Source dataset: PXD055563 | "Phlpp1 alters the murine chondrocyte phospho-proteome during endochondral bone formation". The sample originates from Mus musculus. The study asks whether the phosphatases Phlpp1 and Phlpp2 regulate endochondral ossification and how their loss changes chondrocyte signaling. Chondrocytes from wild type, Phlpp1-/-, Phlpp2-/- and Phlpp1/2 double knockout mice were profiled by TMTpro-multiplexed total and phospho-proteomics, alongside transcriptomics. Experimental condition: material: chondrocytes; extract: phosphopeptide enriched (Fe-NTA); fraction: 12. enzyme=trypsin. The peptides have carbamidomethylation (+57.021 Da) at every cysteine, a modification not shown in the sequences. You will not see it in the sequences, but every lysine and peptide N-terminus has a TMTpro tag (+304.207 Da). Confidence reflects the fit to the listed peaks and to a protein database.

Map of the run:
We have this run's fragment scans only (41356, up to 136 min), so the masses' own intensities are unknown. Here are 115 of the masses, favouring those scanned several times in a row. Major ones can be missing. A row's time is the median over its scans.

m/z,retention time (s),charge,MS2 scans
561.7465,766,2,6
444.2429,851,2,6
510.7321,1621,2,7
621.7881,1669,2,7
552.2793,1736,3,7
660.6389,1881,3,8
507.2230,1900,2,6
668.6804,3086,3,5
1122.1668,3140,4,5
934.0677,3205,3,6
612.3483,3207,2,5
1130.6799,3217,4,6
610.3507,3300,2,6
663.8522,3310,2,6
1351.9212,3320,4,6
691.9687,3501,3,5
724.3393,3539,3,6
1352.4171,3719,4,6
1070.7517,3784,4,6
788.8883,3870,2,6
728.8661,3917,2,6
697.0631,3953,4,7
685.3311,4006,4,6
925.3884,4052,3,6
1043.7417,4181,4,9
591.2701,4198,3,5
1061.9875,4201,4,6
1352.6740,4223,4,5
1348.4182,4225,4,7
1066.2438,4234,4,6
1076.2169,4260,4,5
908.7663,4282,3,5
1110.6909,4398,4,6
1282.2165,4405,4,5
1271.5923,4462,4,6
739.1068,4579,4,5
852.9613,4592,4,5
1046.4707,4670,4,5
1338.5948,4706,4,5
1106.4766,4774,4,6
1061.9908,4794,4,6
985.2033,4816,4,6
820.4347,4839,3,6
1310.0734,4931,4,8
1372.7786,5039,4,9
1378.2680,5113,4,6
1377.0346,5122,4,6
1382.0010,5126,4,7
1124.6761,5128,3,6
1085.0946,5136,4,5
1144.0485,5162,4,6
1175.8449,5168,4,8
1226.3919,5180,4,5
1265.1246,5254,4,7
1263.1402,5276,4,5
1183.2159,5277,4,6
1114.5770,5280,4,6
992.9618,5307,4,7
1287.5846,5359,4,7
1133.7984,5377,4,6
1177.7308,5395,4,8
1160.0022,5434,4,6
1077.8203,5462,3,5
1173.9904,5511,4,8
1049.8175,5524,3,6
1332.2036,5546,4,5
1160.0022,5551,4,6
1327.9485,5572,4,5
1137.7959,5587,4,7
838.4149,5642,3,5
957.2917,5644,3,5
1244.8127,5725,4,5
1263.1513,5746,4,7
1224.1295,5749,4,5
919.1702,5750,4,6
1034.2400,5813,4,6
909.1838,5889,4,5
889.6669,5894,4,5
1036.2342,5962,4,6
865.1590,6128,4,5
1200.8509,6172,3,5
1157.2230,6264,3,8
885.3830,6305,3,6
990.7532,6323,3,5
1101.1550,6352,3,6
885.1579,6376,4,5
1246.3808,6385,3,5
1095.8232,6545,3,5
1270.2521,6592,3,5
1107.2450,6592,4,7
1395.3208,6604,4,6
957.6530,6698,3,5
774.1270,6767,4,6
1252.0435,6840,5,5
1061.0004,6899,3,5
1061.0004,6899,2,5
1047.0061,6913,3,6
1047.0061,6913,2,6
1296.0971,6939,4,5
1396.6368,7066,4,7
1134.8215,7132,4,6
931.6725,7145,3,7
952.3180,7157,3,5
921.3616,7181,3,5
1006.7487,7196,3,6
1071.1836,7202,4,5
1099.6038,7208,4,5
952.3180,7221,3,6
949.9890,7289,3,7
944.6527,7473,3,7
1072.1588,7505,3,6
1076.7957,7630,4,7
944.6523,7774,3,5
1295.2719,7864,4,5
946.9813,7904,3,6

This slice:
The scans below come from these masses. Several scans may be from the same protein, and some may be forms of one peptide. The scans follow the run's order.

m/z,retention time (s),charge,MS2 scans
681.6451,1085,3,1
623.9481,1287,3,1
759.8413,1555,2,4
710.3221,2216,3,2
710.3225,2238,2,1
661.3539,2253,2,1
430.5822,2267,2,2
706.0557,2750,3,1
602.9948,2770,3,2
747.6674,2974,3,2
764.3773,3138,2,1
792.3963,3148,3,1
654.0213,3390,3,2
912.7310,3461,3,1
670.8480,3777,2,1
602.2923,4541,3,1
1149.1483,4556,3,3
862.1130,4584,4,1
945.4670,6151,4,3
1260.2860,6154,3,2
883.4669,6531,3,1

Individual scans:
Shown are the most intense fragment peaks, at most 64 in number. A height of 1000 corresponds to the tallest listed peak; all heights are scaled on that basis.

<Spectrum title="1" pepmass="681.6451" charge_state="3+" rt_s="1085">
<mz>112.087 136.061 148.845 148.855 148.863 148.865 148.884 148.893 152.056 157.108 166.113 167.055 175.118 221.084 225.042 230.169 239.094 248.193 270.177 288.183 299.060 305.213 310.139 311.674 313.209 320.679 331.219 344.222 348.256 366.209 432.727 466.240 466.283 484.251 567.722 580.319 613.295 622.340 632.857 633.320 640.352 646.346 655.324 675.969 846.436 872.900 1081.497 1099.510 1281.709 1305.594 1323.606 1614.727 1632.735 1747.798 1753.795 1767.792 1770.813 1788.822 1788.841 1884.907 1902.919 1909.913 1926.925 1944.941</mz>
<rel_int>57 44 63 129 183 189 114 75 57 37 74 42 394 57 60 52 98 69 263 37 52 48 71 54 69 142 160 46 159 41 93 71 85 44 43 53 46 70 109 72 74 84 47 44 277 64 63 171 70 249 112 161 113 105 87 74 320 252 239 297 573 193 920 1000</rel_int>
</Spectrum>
ID: NRSS[+79.9663]DGGSEEPPDRR
How sure: 45%
Lower-ranked matches: NRS[+79.9663]SDGGSEEPPDRR - 40%
Too few site-determining ions to place the modification firmly.
Peak identities for the leading candidate:
112.087,Imm-R-NH3
157.108,y1-H2O
166.113,y2^2
175.118,y1
288.183,b2^2
305.213,cleaved tag
310.139,int PPD
311.674,y5-H2O^2
313.209,y2-H2O
320.679,y5^2
331.219,y2
366.209,b4-H3PO4^2
466.240,int PPDR
622.340,y5-H2O
640.352,y5
675.969,parent-NH3^3
846.436,b5-H3PO4
1081.497,y10-H2O
1099.510,y10
1305.594,b10-H3PO4
1614.727,b13-H3PO4

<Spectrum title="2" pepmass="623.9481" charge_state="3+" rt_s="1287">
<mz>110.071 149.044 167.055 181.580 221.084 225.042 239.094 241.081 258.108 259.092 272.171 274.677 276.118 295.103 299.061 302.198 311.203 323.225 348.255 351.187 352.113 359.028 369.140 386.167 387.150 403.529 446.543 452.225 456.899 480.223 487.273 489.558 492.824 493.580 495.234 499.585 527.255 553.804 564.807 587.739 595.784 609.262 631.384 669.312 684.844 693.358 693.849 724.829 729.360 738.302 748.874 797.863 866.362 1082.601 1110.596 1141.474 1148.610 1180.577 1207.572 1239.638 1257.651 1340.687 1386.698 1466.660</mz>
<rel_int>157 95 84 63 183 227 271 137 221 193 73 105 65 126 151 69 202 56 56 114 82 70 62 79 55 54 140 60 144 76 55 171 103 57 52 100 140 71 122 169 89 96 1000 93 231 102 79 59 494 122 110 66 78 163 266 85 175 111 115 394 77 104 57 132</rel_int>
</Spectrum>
ID: SRT[+79.9663]PSASHEEQQE
How sure: 90%
Peak identities:
110.071,Imm-H
258.108,y2-H2O
259.092,y2-NH3
274.677,b2^2
276.118,y2
386.167,y3-H2O
387.150,y3-NH3
480.223,int PSASH
487.273,b7-H3PO4^2
527.255,b7-H2O^2
595.784,b8-H2O^2
609.262,int PSASHE
631.384,b3-H3PO4
669.312,b9^2
684.844,b10-H3PO4^2
724.829,b10-H2O^2
729.360,b3
748.874,b11-H3PO4^2
797.863,b11^2
1110.596,b8-H3PO4
1141.474,y10
1239.638,b9-H3PO4
1466.660,b10

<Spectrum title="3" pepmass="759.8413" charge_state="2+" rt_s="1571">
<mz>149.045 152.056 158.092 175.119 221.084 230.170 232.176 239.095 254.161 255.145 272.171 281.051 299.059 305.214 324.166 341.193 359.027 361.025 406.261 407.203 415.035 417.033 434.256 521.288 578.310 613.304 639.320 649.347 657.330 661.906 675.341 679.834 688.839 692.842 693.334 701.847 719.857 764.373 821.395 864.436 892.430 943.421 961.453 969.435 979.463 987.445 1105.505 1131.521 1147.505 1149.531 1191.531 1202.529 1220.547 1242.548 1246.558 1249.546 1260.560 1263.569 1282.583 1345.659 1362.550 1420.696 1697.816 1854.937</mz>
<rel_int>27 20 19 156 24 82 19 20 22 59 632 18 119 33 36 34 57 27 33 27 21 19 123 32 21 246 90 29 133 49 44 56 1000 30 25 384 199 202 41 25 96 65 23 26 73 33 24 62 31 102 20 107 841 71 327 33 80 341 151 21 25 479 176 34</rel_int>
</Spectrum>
ID: ESGADGASTS[+79.9663]PR
How sure: 98%
Peak identities:
158.092,y1-NH3
175.119,y1
254.161,y2-H2O
255.145,y2-NH3
272.171,y2
305.214,cleaved tag
341.193,y3-H3PO4
406.261,a1
434.256,b1
521.288,b2
578.310,b3
649.347,b4
657.330,y7-H3PO4
764.373,b5
821.395,b6
864.436,a7
892.430,b7
961.453,b8-H2O
979.463,b8
987.445,y11-H3PO4
1149.531,b10-H3PO4

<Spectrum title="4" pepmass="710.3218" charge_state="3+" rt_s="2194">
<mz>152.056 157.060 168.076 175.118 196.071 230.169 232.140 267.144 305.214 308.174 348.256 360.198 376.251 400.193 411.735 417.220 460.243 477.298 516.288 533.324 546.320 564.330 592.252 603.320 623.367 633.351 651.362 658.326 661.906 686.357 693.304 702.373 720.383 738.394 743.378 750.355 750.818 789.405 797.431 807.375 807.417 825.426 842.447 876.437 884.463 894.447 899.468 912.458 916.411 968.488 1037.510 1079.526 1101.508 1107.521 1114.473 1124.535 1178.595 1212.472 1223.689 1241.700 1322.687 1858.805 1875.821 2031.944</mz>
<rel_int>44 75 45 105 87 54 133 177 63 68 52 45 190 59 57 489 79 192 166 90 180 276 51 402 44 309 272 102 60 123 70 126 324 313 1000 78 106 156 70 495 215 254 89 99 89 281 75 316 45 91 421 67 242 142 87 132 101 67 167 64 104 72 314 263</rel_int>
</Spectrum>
ID: ATSSSSSSS[+79.9663]GVGM[+15.9949]SVGQGR
How sure: 70%
Lower-ranked matches: ATSSSSSS[+79.9663]SGVGM[+15.9949]SVGQGR - 25%
Too few site-determining ions to place the modification firmly.
Peak identities for the leading candidate:
175.118,y1
232.140,y2
305.214,cleaved tag
348.256,a1
360.198,y3
376.251,b1
400.193,y4-NH3
417.220,y4
477.298,b2
516.288,y5
546.320,b3-H2O
564.330,b3
603.320,y6
623.367,a4
633.351,b4-H2O
651.362,b4
686.357,y7-CH4SO
720.383,b5-H2O
738.394,b5
743.378,y8-CH4SO
750.355,y7
797.431,a6
807.375,y8
807.417,b6-H2O
825.426,b6
842.447,y9-CH4SO
884.463,a7
894.447,b7-H2O
899.468,y10-CH4SO
912.458,b7

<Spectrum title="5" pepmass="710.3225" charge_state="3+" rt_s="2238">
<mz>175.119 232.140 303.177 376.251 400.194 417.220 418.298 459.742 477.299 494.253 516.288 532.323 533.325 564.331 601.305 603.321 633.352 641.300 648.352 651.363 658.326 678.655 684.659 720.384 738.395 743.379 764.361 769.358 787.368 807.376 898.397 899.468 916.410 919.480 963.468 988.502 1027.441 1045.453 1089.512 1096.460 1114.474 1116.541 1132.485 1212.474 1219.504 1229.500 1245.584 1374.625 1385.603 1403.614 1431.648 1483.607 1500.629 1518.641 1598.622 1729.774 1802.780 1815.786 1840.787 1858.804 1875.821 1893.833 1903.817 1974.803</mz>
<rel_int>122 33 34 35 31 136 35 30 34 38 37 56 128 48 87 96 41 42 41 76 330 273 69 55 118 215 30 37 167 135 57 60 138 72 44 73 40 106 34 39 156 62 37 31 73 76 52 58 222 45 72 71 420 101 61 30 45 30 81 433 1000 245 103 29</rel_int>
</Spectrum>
ID: ATSSSSS[+79.9663]SSGVGM[+15.9949]SVGQGR
How sure: 30%
Lower-ranked matches: ATSSSS[+79.9663]SSSGVGM[+15.9949]SVGQGR - 25%; ATSSSSSSS[+79.9663]GVGM[+15.9949]SVGQGR - 25%; ATSSSSSS[+79.9663]SGVGM[+15.9949]SVGQGR - 15%
Too few site-determining ions to place the modification firmly.
Peak identities for the leading candidate:
175.119,y1
232.140,y2
376.251,b1
400.194,y4-NH3
417.220,y4
477.299,b2
516.288,y5
564.331,b3
603.321,y6
633.352,b4-H2O
651.363,b4
720.384,b5-H2O
738.395,b5
743.379,y8-CH4SO
807.376,y8
899.468,y10-CH4SO
963.468,y10

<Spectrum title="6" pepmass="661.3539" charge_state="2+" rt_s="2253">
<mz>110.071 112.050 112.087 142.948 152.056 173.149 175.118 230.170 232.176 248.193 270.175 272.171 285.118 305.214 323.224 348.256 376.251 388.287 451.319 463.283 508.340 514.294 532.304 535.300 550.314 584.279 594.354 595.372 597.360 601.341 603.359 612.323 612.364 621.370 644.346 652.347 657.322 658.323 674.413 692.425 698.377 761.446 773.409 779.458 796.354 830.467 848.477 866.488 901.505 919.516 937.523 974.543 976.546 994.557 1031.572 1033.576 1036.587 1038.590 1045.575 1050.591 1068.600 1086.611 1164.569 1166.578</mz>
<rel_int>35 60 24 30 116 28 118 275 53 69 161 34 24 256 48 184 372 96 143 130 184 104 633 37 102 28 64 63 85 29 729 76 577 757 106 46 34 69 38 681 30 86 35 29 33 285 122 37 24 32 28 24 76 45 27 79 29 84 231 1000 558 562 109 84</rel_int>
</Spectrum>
ID: ASS[+79.9663]PSGK
How sure: 99%
Peak identities:
305.214,cleaved tag
348.256,a1
376.251,b1
451.319,y1
463.283,b2
508.340,y2
532.304,b3-H3PO4
595.372,y3
612.364,parent-H3PO4^2
652.347,parent-H2O^2
674.413,y4-H2O
692.425,y4
761.446,y5-H3PO4
773.409,b6-H3PO4
796.354,b5-H2O
848.477,y6-H3PO4

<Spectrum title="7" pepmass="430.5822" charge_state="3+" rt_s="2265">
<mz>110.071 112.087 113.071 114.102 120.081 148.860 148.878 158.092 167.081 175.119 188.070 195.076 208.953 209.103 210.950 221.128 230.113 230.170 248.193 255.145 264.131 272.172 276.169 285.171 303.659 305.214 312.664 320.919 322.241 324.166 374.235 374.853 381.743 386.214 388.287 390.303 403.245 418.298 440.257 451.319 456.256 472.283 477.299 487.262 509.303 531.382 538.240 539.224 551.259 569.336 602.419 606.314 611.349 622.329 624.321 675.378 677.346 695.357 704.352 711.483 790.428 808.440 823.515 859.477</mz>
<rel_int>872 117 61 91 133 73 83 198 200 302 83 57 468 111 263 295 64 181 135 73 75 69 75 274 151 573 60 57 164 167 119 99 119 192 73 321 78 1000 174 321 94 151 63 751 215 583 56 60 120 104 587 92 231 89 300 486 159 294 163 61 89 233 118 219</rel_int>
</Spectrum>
ID: IIAHTQM[+15.9949]R
How sure: 98%
Peak identities:
110.071,Imm-H
112.087,Imm-R-NH3
158.092,y1-NH3
175.119,y1
230.113,y5^3
305.214,cleaved tag
386.214,y3-CH4SO
390.303,a1
418.298,b1
487.262,y4-CH4SO
531.382,b2
551.259,y4
602.419,b3
624.321,y5-CH4SO
695.357,y6-CH4SO
808.440,y7-CH4SO

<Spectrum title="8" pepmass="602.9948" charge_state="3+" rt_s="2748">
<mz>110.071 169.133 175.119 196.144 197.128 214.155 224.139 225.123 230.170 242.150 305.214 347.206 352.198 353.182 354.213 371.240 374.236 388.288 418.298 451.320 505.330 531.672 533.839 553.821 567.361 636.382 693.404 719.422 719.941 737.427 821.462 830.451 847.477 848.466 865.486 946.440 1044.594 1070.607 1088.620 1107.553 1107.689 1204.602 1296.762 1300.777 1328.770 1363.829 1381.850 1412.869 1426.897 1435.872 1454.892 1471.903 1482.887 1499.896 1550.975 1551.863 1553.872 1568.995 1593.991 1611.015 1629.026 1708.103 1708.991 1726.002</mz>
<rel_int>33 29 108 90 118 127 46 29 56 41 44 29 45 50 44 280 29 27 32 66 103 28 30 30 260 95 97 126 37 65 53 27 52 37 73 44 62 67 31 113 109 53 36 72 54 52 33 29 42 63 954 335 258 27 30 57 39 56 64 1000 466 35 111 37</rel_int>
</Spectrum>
ID: LSMAQNVQDELVR
How sure: 90%
Peak identities:
175.119,y1
305.214,cleaved tag
418.298,b1
505.330,b2
636.382,b3

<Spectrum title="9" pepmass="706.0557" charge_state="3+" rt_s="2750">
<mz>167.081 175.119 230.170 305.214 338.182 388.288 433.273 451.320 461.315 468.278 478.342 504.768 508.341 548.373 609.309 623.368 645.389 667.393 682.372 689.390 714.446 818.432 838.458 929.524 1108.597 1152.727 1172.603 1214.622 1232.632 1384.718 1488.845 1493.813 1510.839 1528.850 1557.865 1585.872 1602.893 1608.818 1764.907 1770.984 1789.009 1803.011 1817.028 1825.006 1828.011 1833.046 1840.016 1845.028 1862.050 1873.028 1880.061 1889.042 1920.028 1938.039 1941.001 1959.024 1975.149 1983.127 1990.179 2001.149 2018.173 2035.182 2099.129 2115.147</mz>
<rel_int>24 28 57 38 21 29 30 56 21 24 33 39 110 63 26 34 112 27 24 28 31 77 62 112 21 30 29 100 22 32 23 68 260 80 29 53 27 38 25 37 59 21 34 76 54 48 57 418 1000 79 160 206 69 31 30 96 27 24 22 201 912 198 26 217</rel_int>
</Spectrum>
ID: RS[+79.9663]RPLNAVSQDGK
How sure: 85%
Peak identities:
305.214,cleaved tag
451.320,y1
461.315,b1
508.341,y2
623.368,y3
838.458,y5
1108.597,b6
1488.845,y11
1510.839,b11-H3PO4
1557.865,y12-H3PO4
1608.818,b11

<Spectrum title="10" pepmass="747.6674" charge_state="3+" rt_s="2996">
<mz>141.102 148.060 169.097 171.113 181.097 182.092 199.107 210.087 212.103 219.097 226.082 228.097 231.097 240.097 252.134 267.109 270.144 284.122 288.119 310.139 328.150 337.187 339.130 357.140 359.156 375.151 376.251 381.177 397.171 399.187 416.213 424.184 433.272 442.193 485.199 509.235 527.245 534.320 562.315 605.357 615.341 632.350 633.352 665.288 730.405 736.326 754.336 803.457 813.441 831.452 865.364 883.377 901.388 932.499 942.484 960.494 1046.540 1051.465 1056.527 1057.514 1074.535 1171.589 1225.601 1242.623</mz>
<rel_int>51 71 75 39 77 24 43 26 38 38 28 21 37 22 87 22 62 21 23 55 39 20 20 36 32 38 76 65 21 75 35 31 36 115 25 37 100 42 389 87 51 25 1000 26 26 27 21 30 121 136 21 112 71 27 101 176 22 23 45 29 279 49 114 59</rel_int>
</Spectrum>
ID: AGEAPTENPAPATEQSS[+79.9663]AE
How sure: 40%
Lower-ranked matches: AGEAPTENPAPATEQS[+79.9663]SAE - 35%; AGEAPTENPAPAT[+79.9663]EQSSAE - 20%
Too few site-determining ions to place the modification firmly.
Peak identities for the leading candidate:
141.102,int AP-CO
148.060,y1
169.097,int AP
171.113,int PT-CO
181.097,int PT-H2O
199.107,int PT
212.103,int NP
219.097,y2
231.097,int TE
252.134,int APT-H2O
270.144,int APT
288.119,y3-H3PO4
310.139,int PTE-H2O
328.150,int PTE
337.187,int PAPA
359.156,int TEQ
375.151,y4-H3PO4
376.251,b1
399.187,int EAPT
433.272,b2
442.193,int PTEN
527.245,int PATEQ
534.320,a3
562.315,b3
605.357,a4
615.341,b4-H2O
633.352,b4
730.405,b5
803.457,a6
813.441,b6-H2O
831.452,b6
901.388,y9-H3PO4
932.499,a7
942.484,b7-H2O
960.494,b7
1046.540,a8
1056.527,b8-H2O
1057.514,b8-NH3
1074.535,b8
1171.589,b9
1225.601,b10-NH3
1242.623,b10

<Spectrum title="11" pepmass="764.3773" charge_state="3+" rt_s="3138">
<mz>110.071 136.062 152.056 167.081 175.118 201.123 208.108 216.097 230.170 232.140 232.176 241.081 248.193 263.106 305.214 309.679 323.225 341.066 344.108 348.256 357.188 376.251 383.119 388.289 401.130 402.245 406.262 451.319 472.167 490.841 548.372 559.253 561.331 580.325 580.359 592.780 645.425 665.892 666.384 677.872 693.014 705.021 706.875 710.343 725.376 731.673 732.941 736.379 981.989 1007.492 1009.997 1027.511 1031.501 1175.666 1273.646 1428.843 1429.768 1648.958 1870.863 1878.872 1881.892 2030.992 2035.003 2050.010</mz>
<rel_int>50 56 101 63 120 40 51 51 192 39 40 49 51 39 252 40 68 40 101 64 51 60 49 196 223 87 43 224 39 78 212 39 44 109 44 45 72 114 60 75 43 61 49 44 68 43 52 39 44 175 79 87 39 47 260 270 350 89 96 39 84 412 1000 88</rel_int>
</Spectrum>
ID: none found

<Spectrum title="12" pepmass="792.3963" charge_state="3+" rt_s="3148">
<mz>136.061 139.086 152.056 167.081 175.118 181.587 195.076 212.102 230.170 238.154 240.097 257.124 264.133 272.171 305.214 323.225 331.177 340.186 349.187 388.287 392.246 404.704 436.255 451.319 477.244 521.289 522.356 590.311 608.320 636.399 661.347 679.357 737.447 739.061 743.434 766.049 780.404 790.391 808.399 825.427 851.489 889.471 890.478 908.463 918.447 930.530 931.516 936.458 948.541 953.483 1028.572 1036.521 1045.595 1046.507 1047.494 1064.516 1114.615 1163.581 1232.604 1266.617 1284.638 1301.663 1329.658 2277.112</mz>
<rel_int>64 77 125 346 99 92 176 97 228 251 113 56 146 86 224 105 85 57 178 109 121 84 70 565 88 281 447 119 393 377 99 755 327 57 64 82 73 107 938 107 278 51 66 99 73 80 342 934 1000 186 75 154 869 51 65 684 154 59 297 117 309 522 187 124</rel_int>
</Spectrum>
ID: SESAEQQVS[+79.9663]PPNTNAK
How sure: 99%
Peak identities:
212.102,int PN
257.124,int QQ
305.214,cleaved tag
392.246,b1
451.319,y1
521.289,b2
522.356,y2
590.311,b3-H2O
608.320,b3
636.399,y3
661.347,b4-H2O
679.357,b4
737.447,y4
780.404,a5
790.391,b5-H2O
808.399,b5
851.489,y5
908.463,a6
918.447,b6-H2O
930.530,y6-H2O
931.516,y6-NH3
936.458,b6
948.541,y6
1028.572,y7-NH3
1036.521,a7
1045.595,y7
1046.507,b7-H2O
1047.494,b7-NH3
1064.516,b7
1114.615,y8-H3PO4
1163.581,b8
1232.604,b9-H3PO4
1329.658,b10-H3PO4

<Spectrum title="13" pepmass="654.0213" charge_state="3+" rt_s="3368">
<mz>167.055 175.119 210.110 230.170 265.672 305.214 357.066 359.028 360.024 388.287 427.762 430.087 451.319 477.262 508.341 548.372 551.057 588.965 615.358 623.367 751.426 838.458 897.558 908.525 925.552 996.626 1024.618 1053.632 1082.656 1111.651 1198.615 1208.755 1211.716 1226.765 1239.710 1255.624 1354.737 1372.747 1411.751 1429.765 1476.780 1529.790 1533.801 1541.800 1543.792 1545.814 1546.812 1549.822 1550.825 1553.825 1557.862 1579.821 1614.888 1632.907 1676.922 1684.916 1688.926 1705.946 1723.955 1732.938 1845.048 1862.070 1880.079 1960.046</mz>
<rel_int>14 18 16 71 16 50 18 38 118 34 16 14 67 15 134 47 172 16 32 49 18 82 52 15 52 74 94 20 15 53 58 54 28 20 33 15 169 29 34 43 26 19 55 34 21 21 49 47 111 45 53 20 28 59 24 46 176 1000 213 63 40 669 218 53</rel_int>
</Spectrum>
Relative to scan 9, this peptide measures about 156.10 Da lighter. Recurring here: that scan's y1, y2 and y3.
ID: S[+79.9663]RPLNAVSQDGK
How sure: 99%
Peak identities:
265.672,b2-H3PO4^2
305.214,cleaved tag
427.762,b5-H3PO4^2
451.319,y1
508.341,y2
623.367,y3
751.426,y4
925.552,b6-H3PO4
1024.618,b7-H3PO4
1111.651,b8-H3PO4
1239.710,b9-H3PO4
1354.737,b10-H3PO4
1411.751,b11-H3PO4
1960.046,parent

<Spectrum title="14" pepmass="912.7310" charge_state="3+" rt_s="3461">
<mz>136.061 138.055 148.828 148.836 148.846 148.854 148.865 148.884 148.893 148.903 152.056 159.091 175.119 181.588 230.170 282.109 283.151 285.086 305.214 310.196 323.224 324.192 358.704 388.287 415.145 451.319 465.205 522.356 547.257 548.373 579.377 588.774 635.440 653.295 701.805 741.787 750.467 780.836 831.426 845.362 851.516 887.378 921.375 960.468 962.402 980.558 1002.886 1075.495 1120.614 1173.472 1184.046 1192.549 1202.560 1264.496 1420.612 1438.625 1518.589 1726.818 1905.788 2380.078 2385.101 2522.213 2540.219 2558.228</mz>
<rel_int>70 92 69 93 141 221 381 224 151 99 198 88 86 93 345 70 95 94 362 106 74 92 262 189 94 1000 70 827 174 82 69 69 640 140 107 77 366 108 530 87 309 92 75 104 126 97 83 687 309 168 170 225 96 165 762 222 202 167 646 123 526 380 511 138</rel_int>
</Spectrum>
ID: GRES[+79.9663]DEDTEDAS[+79.9663]ETDLAK
How sure: 99%
Peak identities:
305.214,cleaved tag
324.192,b3^2
358.704,b4-H3PO4^2
451.319,y1
465.205,b5^2
522.356,y2
588.774,b8-H3PO4^2
635.440,y3
653.295,b9-H3PO4^2
750.467,y4
831.426,b5-H3PO4
851.516,y5
960.468,b6-H3PO4
980.558,y6
1075.495,b7-H3PO4
1120.614,y8-H3PO4
1173.472,b7
1420.612,b10-H3PO4
1518.589,b10
1905.788,y14-NH3

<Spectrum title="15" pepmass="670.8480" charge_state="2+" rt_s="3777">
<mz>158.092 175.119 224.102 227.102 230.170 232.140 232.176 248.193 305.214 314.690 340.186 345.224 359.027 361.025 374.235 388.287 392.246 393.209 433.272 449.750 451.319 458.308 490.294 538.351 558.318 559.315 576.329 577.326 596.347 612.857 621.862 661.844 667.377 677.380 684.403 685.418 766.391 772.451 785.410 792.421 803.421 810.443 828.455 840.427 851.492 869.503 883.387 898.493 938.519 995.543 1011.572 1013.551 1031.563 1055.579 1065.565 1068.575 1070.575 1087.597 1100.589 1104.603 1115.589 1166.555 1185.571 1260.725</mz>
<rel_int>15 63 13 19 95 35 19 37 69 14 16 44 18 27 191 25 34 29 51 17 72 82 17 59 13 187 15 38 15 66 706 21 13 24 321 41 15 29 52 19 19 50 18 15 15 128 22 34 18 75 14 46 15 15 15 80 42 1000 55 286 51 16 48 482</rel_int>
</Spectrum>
ID: QGS[+79.9663]PELLGR
How sure: 99%
Peak identities:
158.092,y1-NH3
175.119,y1
232.140,y2
305.214,cleaved tag
340.186,int PEL
345.224,y3
433.272,b1
458.308,y4
490.294,b2
559.315,b3-H3PO4
621.862,parent-H3PO4^2
661.844,parent-H2O^2
667.377,y6-NH3
684.403,y6
785.410,b5-H3PO4
810.443,y8-H3PO4
883.387,b5
898.493,b6-H3PO4
1011.572,b7-H3PO4

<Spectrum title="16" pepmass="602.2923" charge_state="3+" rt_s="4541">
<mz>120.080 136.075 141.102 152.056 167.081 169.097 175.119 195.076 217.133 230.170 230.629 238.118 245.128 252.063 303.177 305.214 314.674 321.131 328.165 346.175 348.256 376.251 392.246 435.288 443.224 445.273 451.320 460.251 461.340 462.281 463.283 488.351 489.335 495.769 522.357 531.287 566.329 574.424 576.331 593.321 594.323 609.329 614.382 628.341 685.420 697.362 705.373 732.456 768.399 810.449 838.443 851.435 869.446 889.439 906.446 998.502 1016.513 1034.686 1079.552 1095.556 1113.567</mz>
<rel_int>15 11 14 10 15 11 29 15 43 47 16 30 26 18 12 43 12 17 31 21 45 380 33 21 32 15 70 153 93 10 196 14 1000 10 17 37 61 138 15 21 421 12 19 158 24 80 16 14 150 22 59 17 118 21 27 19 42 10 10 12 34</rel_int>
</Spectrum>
ID: SAMPFTAS[+79.9663]PAPSTR
How sure: 99%
Peak identities:
120.080,Imm-F
141.102,int PA-CO
169.097,int PA
175.119,y1
217.133,int PF-CO
230.629,y4^2
245.128,int PF
305.214,cleaved tag
314.674,y6^2
346.175,y3-NH3
392.246,b1
435.288,a2
443.224,y4-NH3
445.273,b2-H2O
460.251,y4
463.283,b2
531.287,y5
566.329,a3
594.323,b3
628.341,y6
697.362,y7-H3PO4
768.399,y8-H3PO4
810.449,a5
838.443,b5
869.446,y9-H3PO4
1016.513,y10-H3PO4
1079.552,b8-H3PO4
1113.567,y11-H3PO4
Likely also present: EAAENSLVAYK (3+), giving y1 451.320, b3 576.331, y2 614.382, y3 685.420, b4 705.373, b6 906.446

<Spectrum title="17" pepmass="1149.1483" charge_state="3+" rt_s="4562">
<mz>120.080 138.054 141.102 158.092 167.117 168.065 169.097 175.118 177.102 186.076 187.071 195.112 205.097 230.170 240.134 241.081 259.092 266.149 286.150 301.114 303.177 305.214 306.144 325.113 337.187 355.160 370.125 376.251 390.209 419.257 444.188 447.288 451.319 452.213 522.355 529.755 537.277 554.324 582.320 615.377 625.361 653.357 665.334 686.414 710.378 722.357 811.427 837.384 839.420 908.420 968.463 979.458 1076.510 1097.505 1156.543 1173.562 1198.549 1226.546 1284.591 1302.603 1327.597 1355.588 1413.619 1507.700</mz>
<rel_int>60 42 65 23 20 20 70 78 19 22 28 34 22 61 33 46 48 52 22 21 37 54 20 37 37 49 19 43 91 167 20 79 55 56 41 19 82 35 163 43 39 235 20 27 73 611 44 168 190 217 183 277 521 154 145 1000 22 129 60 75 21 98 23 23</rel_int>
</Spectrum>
ID: NYAGEEEEEGS[+79.9663]GSSEGFEPPAADGQFSGAR
How sure: 35%
Lower-ranked matches: NYAGEEEEEGSGSS[+79.9663]EGFEPPAADGQFSGAR - 35%; NYAGEEEEEGSGS[+79.9663]SEGFEPPAADGQFSGAR - 30%
Too few site-determining ions to place the modification firmly.
Peak identities for the leading candidate:
120.080,Imm-F
141.102,int PA-CO
158.092,y1-NH3
167.117,int PP-CO
169.097,int PA
175.118,y1
177.102,int GF-CO
187.071,int GE
195.112,int PP
205.097,int GF
240.134,int PAA
241.081,int EE-H2O
259.092,int EE
266.149,int PPA
286.150,y3-NH3
301.114,int DGQ
303.177,y3
305.214,cleaved tag
337.187,int PPAA
355.160,int PAAD
390.209,y4
419.257,b1
452.213,int PPAAD
529.755,y11-H2O^2
537.277,y5
554.324,a2
582.320,b2
625.361,a3
653.357,b3
665.334,y6
710.378,b4
722.357,y7
811.427,a5
837.384,y8
839.420,b5
908.420,y9
968.463,b6
979.458,y10
1076.510,y11
1097.505,b7
1156.543,y12-NH3
1173.562,y12
1198.549,a8
1226.546,b8
1284.591,y13-H2O
1302.603,y13
1327.597,a9
1355.588,b9

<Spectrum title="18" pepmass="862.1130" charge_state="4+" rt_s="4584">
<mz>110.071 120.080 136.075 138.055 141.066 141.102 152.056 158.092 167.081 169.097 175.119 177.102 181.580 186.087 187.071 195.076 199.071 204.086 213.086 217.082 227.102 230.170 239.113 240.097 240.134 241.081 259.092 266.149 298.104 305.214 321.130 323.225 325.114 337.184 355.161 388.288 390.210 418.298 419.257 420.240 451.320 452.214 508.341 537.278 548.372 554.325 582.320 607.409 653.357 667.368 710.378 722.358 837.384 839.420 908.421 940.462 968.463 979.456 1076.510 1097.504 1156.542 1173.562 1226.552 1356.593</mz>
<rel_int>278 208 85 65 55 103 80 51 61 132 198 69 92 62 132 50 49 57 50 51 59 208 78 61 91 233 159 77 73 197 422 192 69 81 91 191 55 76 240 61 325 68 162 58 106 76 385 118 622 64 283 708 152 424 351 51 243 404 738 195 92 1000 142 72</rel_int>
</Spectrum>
ID: NYAGEEEEEGS[+79.9663]GSSEGFEPPAADGQFSGAR
How sure: 35%
Lower-ranked matches: NYAGEEEEEGSGSS[+79.9663]EGFEPPAADGQFSGAR - 30%; NYAGEEEEEGSGS[+79.9663]SEGFEPPAADGQFSGAR - 30%
Too few site-determining ions to place the modification firmly.
Peak identities for the leading candidate:
120.080,Imm-F
136.075,Imm-Y
141.102,int PA-CO
158.092,y1-NH3
169.097,int PA
175.119,y1
186.087,int GQ
187.071,int GE
199.071,int SE-H2O
217.082,int SE
227.102,int EP
240.134,int PAA
241.081,int EE-H2O
259.092,int EE
266.149,int PPA
305.214,cleaved tag
337.184,int PPAA
355.161,int PAAD
390.210,y4
419.257,b1
452.214,int PPAAD
537.278,y5
554.325,a2
582.320,b2
653.357,b3
710.378,b4
722.358,y7
837.384,y8
839.420,b5
908.421,y9
940.462,a6
968.463,b6
979.456,y10
1076.510,y11
1097.504,b7
1156.542,y12-NH3
1173.562,y12
1226.552,b8

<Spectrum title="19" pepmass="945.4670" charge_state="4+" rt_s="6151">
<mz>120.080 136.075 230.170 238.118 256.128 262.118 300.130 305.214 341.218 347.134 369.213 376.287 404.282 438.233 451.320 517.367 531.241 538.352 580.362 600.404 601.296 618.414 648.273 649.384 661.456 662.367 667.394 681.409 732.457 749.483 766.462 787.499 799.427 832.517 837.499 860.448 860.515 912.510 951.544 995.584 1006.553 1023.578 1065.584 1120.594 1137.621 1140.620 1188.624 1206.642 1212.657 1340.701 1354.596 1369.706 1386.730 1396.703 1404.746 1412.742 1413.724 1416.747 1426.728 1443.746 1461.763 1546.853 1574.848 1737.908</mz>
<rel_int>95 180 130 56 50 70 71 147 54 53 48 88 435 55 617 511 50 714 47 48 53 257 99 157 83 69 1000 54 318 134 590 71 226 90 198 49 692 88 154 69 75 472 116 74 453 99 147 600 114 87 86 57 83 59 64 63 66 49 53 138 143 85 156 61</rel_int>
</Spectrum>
ID: VITNQYNS[+79.9663]PTGLYSSENISNFNNAVESK
How sure: 95%
Peak identities:
120.080,Imm-F
136.075,Imm-Y
238.118,int PTG-H2O
256.128,int PTG
262.118,int NF
300.130,int NNA
305.214,cleaved tag
369.213,int PTGL
376.287,a1
404.282,b1
451.320,y1
517.367,b2
538.352,y2
600.404,b3-H2O
618.414,b3
649.384,y3-H2O
667.394,y3
732.457,b4
766.462,y4
832.517,a5
837.499,y5
860.515,b5
951.544,y6
995.584,a6
1006.553,b6-NH3
1023.578,b6
1065.584,y7
1120.594,b7-NH3
1137.621,b7
1206.642,b8-H3PO4
1212.657,y8
1396.703,y10-NH3
1404.746,b10-H3PO4
1413.724,y10
1461.763,b11-H3PO4
1574.848,b12-H3PO4
1737.908,b13-H3PO4

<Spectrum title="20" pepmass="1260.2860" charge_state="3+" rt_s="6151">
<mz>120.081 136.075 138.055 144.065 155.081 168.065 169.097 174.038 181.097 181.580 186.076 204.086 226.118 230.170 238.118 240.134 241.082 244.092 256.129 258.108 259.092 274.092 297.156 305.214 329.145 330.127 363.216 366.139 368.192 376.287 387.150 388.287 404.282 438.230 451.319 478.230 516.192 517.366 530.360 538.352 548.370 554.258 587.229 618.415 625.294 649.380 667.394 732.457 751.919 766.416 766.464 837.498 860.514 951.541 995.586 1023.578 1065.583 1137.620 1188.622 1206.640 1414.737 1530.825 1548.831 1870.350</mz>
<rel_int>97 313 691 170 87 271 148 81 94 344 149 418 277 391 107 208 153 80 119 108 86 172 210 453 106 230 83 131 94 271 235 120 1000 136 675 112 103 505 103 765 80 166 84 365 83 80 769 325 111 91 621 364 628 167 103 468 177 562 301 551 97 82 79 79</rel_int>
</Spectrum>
Same neutral mass as scan 19, in a different charge state and at about the same time. The peaks in common include that scan's b7, y1, y2, y3, y4, y5, y6 and y7.
ID: VITNQYNS[+79.9663]PTGLYSSENISNFNNAVESK
How sure: 85%
Lower-ranked matches: VITNQYNSPTGLYSSENIS[+79.9663]NFNNAVESK - 5%
Too few site-determining ions to place the modification firmly.
Peak identities for the leading candidate:
120.081,Imm-F
136.075,Imm-Y
238.118,int PTG-H2O
244.092,int EN
256.129,int PTG
305.214,cleaved tag
376.287,a1
404.282,b1
451.319,y1
517.366,b2
538.352,y2
618.415,b3
649.380,y3-H2O
667.394,y3
732.457,b4
766.464,y4
837.498,y5
860.514,b5
951.541,y6
995.586,a6
1023.578,b6
1065.583,y7
1137.620,b7
1206.640,b8-H3PO4

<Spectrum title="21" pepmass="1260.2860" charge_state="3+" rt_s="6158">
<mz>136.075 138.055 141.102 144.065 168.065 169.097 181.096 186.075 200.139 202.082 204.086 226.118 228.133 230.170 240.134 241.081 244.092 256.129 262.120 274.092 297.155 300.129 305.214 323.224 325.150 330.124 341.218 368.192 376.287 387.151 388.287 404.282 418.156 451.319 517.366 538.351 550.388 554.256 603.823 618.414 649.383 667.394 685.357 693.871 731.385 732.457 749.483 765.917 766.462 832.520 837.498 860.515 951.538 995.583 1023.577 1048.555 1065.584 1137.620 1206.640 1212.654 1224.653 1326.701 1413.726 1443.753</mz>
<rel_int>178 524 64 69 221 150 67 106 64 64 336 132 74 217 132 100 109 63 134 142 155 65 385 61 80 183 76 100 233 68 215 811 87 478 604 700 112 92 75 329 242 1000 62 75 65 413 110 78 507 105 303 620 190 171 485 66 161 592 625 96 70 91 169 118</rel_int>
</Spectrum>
Same precursor as scan 20 and at about the same time. The peaks in common include scan 20's b7, y1, y2, y3, y4, y5, y6 and y7.
ID: VITNQYNS[+79.9663]PTGLYSSENISNFNNAVESK
How sure: 80%
Lower-ranked matches: VITNQYNSPT[+79.9663]GLYSSENISNFNNAVESK - 10%
Too few site-determining ions to place the modification firmly.
Peak identities for the leading candidate:
136.075,Imm-Y
200.139,int NI-CO
202.082,int SN
228.133,int NI
244.092,int EN
256.129,int PTG
262.120,int NF
300.129,int NNA
305.214,cleaved tag
376.287,a1
404.282,b1
418.156,int SSEN
451.319,y1
517.366,b2
538.351,y2
618.414,b3
649.383,y3-H2O
667.394,y3
732.457,b4
766.462,y4
832.520,a5
837.498,y5
860.515,b5
951.538,y6
995.583,a6
1023.577,b6
1048.555,y7-NH3
1065.584,y7
1137.620,b7
1206.640,b8-H3PO4
1212.654,y8
1326.701,y9
1413.726,y10

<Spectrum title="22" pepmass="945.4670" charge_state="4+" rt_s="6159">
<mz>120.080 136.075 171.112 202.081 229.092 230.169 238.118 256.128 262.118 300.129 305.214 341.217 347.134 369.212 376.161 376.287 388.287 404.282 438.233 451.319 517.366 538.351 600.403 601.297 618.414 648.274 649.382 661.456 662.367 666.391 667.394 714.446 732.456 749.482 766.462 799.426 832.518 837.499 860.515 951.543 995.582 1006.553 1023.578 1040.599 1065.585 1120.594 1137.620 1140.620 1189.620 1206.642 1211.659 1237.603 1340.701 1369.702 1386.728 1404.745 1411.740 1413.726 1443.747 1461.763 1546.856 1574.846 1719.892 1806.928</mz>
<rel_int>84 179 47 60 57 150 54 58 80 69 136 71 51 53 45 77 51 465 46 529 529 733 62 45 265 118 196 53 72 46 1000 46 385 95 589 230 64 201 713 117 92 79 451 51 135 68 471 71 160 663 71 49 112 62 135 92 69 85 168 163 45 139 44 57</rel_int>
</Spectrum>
Same precursor as scan 19 and at about the same time. Shared peaks include scan 19's y1, y2, y3, y4, y5, y6, y7 and y10.
ID: VITNQYNS[+79.9663]PTGLYSSENISNFNNAVESK
How sure: 95%
Peak identities:
120.080,Imm-F
136.075,Imm-Y
171.112,int GL
202.081,int SN
229.092,int NN
238.118,int PTG-H2O
256.128,int PTG
262.118,int NF
300.129,int NNA
305.214,cleaved tag
369.212,int PTGL
376.161,int NFN
376.287,a1
404.282,b1
451.319,y1
517.366,b2
538.351,y2
600.403,b3-H2O
618.414,b3
649.382,y3-H2O
667.394,y3
714.446,b4-H2O
732.456,b4
766.462,y4
832.518,a5
837.499,y5
860.515,b5
951.543,y6
995.582,a6
1006.553,b6-NH3
1023.578,b6
1065.585,y7
1120.594,b7-NH3
1137.620,b7
1206.642,b8-H3PO4
1404.745,b10-H3PO4
1413.726,y10
1461.763,b11-H3PO4
1574.846,b12-H3PO4

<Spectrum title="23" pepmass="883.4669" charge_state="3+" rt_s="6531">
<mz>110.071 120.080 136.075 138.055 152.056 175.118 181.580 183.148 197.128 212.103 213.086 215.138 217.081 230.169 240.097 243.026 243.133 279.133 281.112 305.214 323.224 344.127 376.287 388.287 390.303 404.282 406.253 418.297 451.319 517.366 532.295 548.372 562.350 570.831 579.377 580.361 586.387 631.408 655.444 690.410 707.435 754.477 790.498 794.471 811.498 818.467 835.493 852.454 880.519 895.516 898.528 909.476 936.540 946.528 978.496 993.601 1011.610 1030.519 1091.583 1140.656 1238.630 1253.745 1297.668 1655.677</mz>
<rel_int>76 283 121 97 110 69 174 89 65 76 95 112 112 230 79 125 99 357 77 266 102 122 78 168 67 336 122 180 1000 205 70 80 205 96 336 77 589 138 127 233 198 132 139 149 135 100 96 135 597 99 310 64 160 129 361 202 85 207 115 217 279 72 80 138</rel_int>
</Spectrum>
ID: VLS[+79.9663]PAGSLELTMETQQQK
How sure: 99%
Peak identities:
197.128,int LT-H2O
215.138,int LT
243.133,int LE
305.214,cleaved tag
376.287,a1
404.282,b1
451.319,y1
517.366,b2
562.350,y2-NH3
579.377,y2
586.387,b3-H3PO4
690.410,y3-NH3
707.435,y3
754.477,b5-H3PO4
811.498,b6-H3PO4
818.467,y4-NH3
835.493,y4
852.454,b5
898.528,b7-H3PO4
909.476,b6
936.540,y5
978.496,b7-H2O
1011.610,b8-H3PO4
1091.583,b8-H2O
1140.656,b9-H3PO4
1238.630,b9
1253.745,b10-H3PO4
1297.668,y8

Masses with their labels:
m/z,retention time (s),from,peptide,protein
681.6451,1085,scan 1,NRSS[+79.9663]DGGSEEPPDRR (site uncertain),Tanc2
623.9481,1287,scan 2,SRT[+79.9663]PSASHEEQQE,Sgta
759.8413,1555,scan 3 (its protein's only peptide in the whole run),ESGADGASTS[+79.9663]PR,Tada3 (rests on one peptide)
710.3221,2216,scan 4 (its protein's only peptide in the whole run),ATSSSSSSS[+79.9663]GVGM[+15.9949]SVGQGR (site uncertain),Lmnb2 (rests on one peptide)
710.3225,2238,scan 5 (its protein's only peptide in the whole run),ATSSSSS[+79.9663]SSGVGM[+15.9949]SVGQGR (site uncertain),Lmnb2 (rests on one peptide)
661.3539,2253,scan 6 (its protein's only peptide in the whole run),ASS[+79.9663]PSGK,Tars1 (rests on one peptide)
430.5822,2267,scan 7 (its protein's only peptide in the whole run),IIAHTQM[+15.9949]R,Rpl3 (rests on one peptide)
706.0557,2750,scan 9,RS[+79.9663]RPLNAVSQDGK,Ybx3
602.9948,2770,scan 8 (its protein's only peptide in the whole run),LSMAQNVQDELVR,"Predicted gene, 61592 (A0ABA7IW14) (rests on one peptide)"
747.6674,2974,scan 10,AGEAPTENPAPATEQSS[+79.9663]AE (site uncertain),Ybx3
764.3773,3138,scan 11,not assigned,-
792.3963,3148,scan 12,SESAEQQVS[+79.9663]PPNTNAK,Hivep3
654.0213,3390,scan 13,S[+79.9663]RPLNAVSQDGK,Ybx3
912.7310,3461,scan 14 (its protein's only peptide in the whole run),GRES[+79.9663]DEDTEDAS[+79.9663]ETDLAK,Suds3 (rests on one peptide)
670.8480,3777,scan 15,QGS[+79.9663]PELLGR,Hivep3
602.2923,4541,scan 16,SAMPFTAS[+79.9663]PAPSTR,Pdlim1
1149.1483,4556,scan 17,NYAGEEEEEGS[+79.9663]GSSEGFEPPAADGQFSGAR (site uncertain),Ybx3
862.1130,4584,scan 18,NYAGEEEEEGS[+79.9663]GSSEGFEPPAADGQFSGAR (site uncertain),Ybx3
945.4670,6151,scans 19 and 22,VITNQYNS[+79.9663]PTGLYSSENISNFNNAVESK,Pdlim1
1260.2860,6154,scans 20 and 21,VITNQYNS[+79.9663]PTGLYSSENISNFNNAVESK (site uncertain),Pdlim1
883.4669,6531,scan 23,VLS[+79.9663]PAGSLELTMETQQQK,Hivep3

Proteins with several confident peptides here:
- Scans 9, 10, 13, 17 and 18: 4 peptides of Y-box-binding protein 3 (Ybx3, Q9JKB3). These scans cover residues 183-212, 327-339 and 343-361 of its 361 residues.
- Scans 12, 15 and 23: 3 peptides of Transcription factor HIVEP3 (Hivep3, A2A884). These scans cover residues 390-405, 1398-1415 and 2322-2330 of its 2348 residues.
- Scans 16, 19, 20, 21 and 22: 2 peptides of PDZ and LIM domain protein 1 (Pdlim1, O70400). These scans cover residues 123-164 of its 327 residues.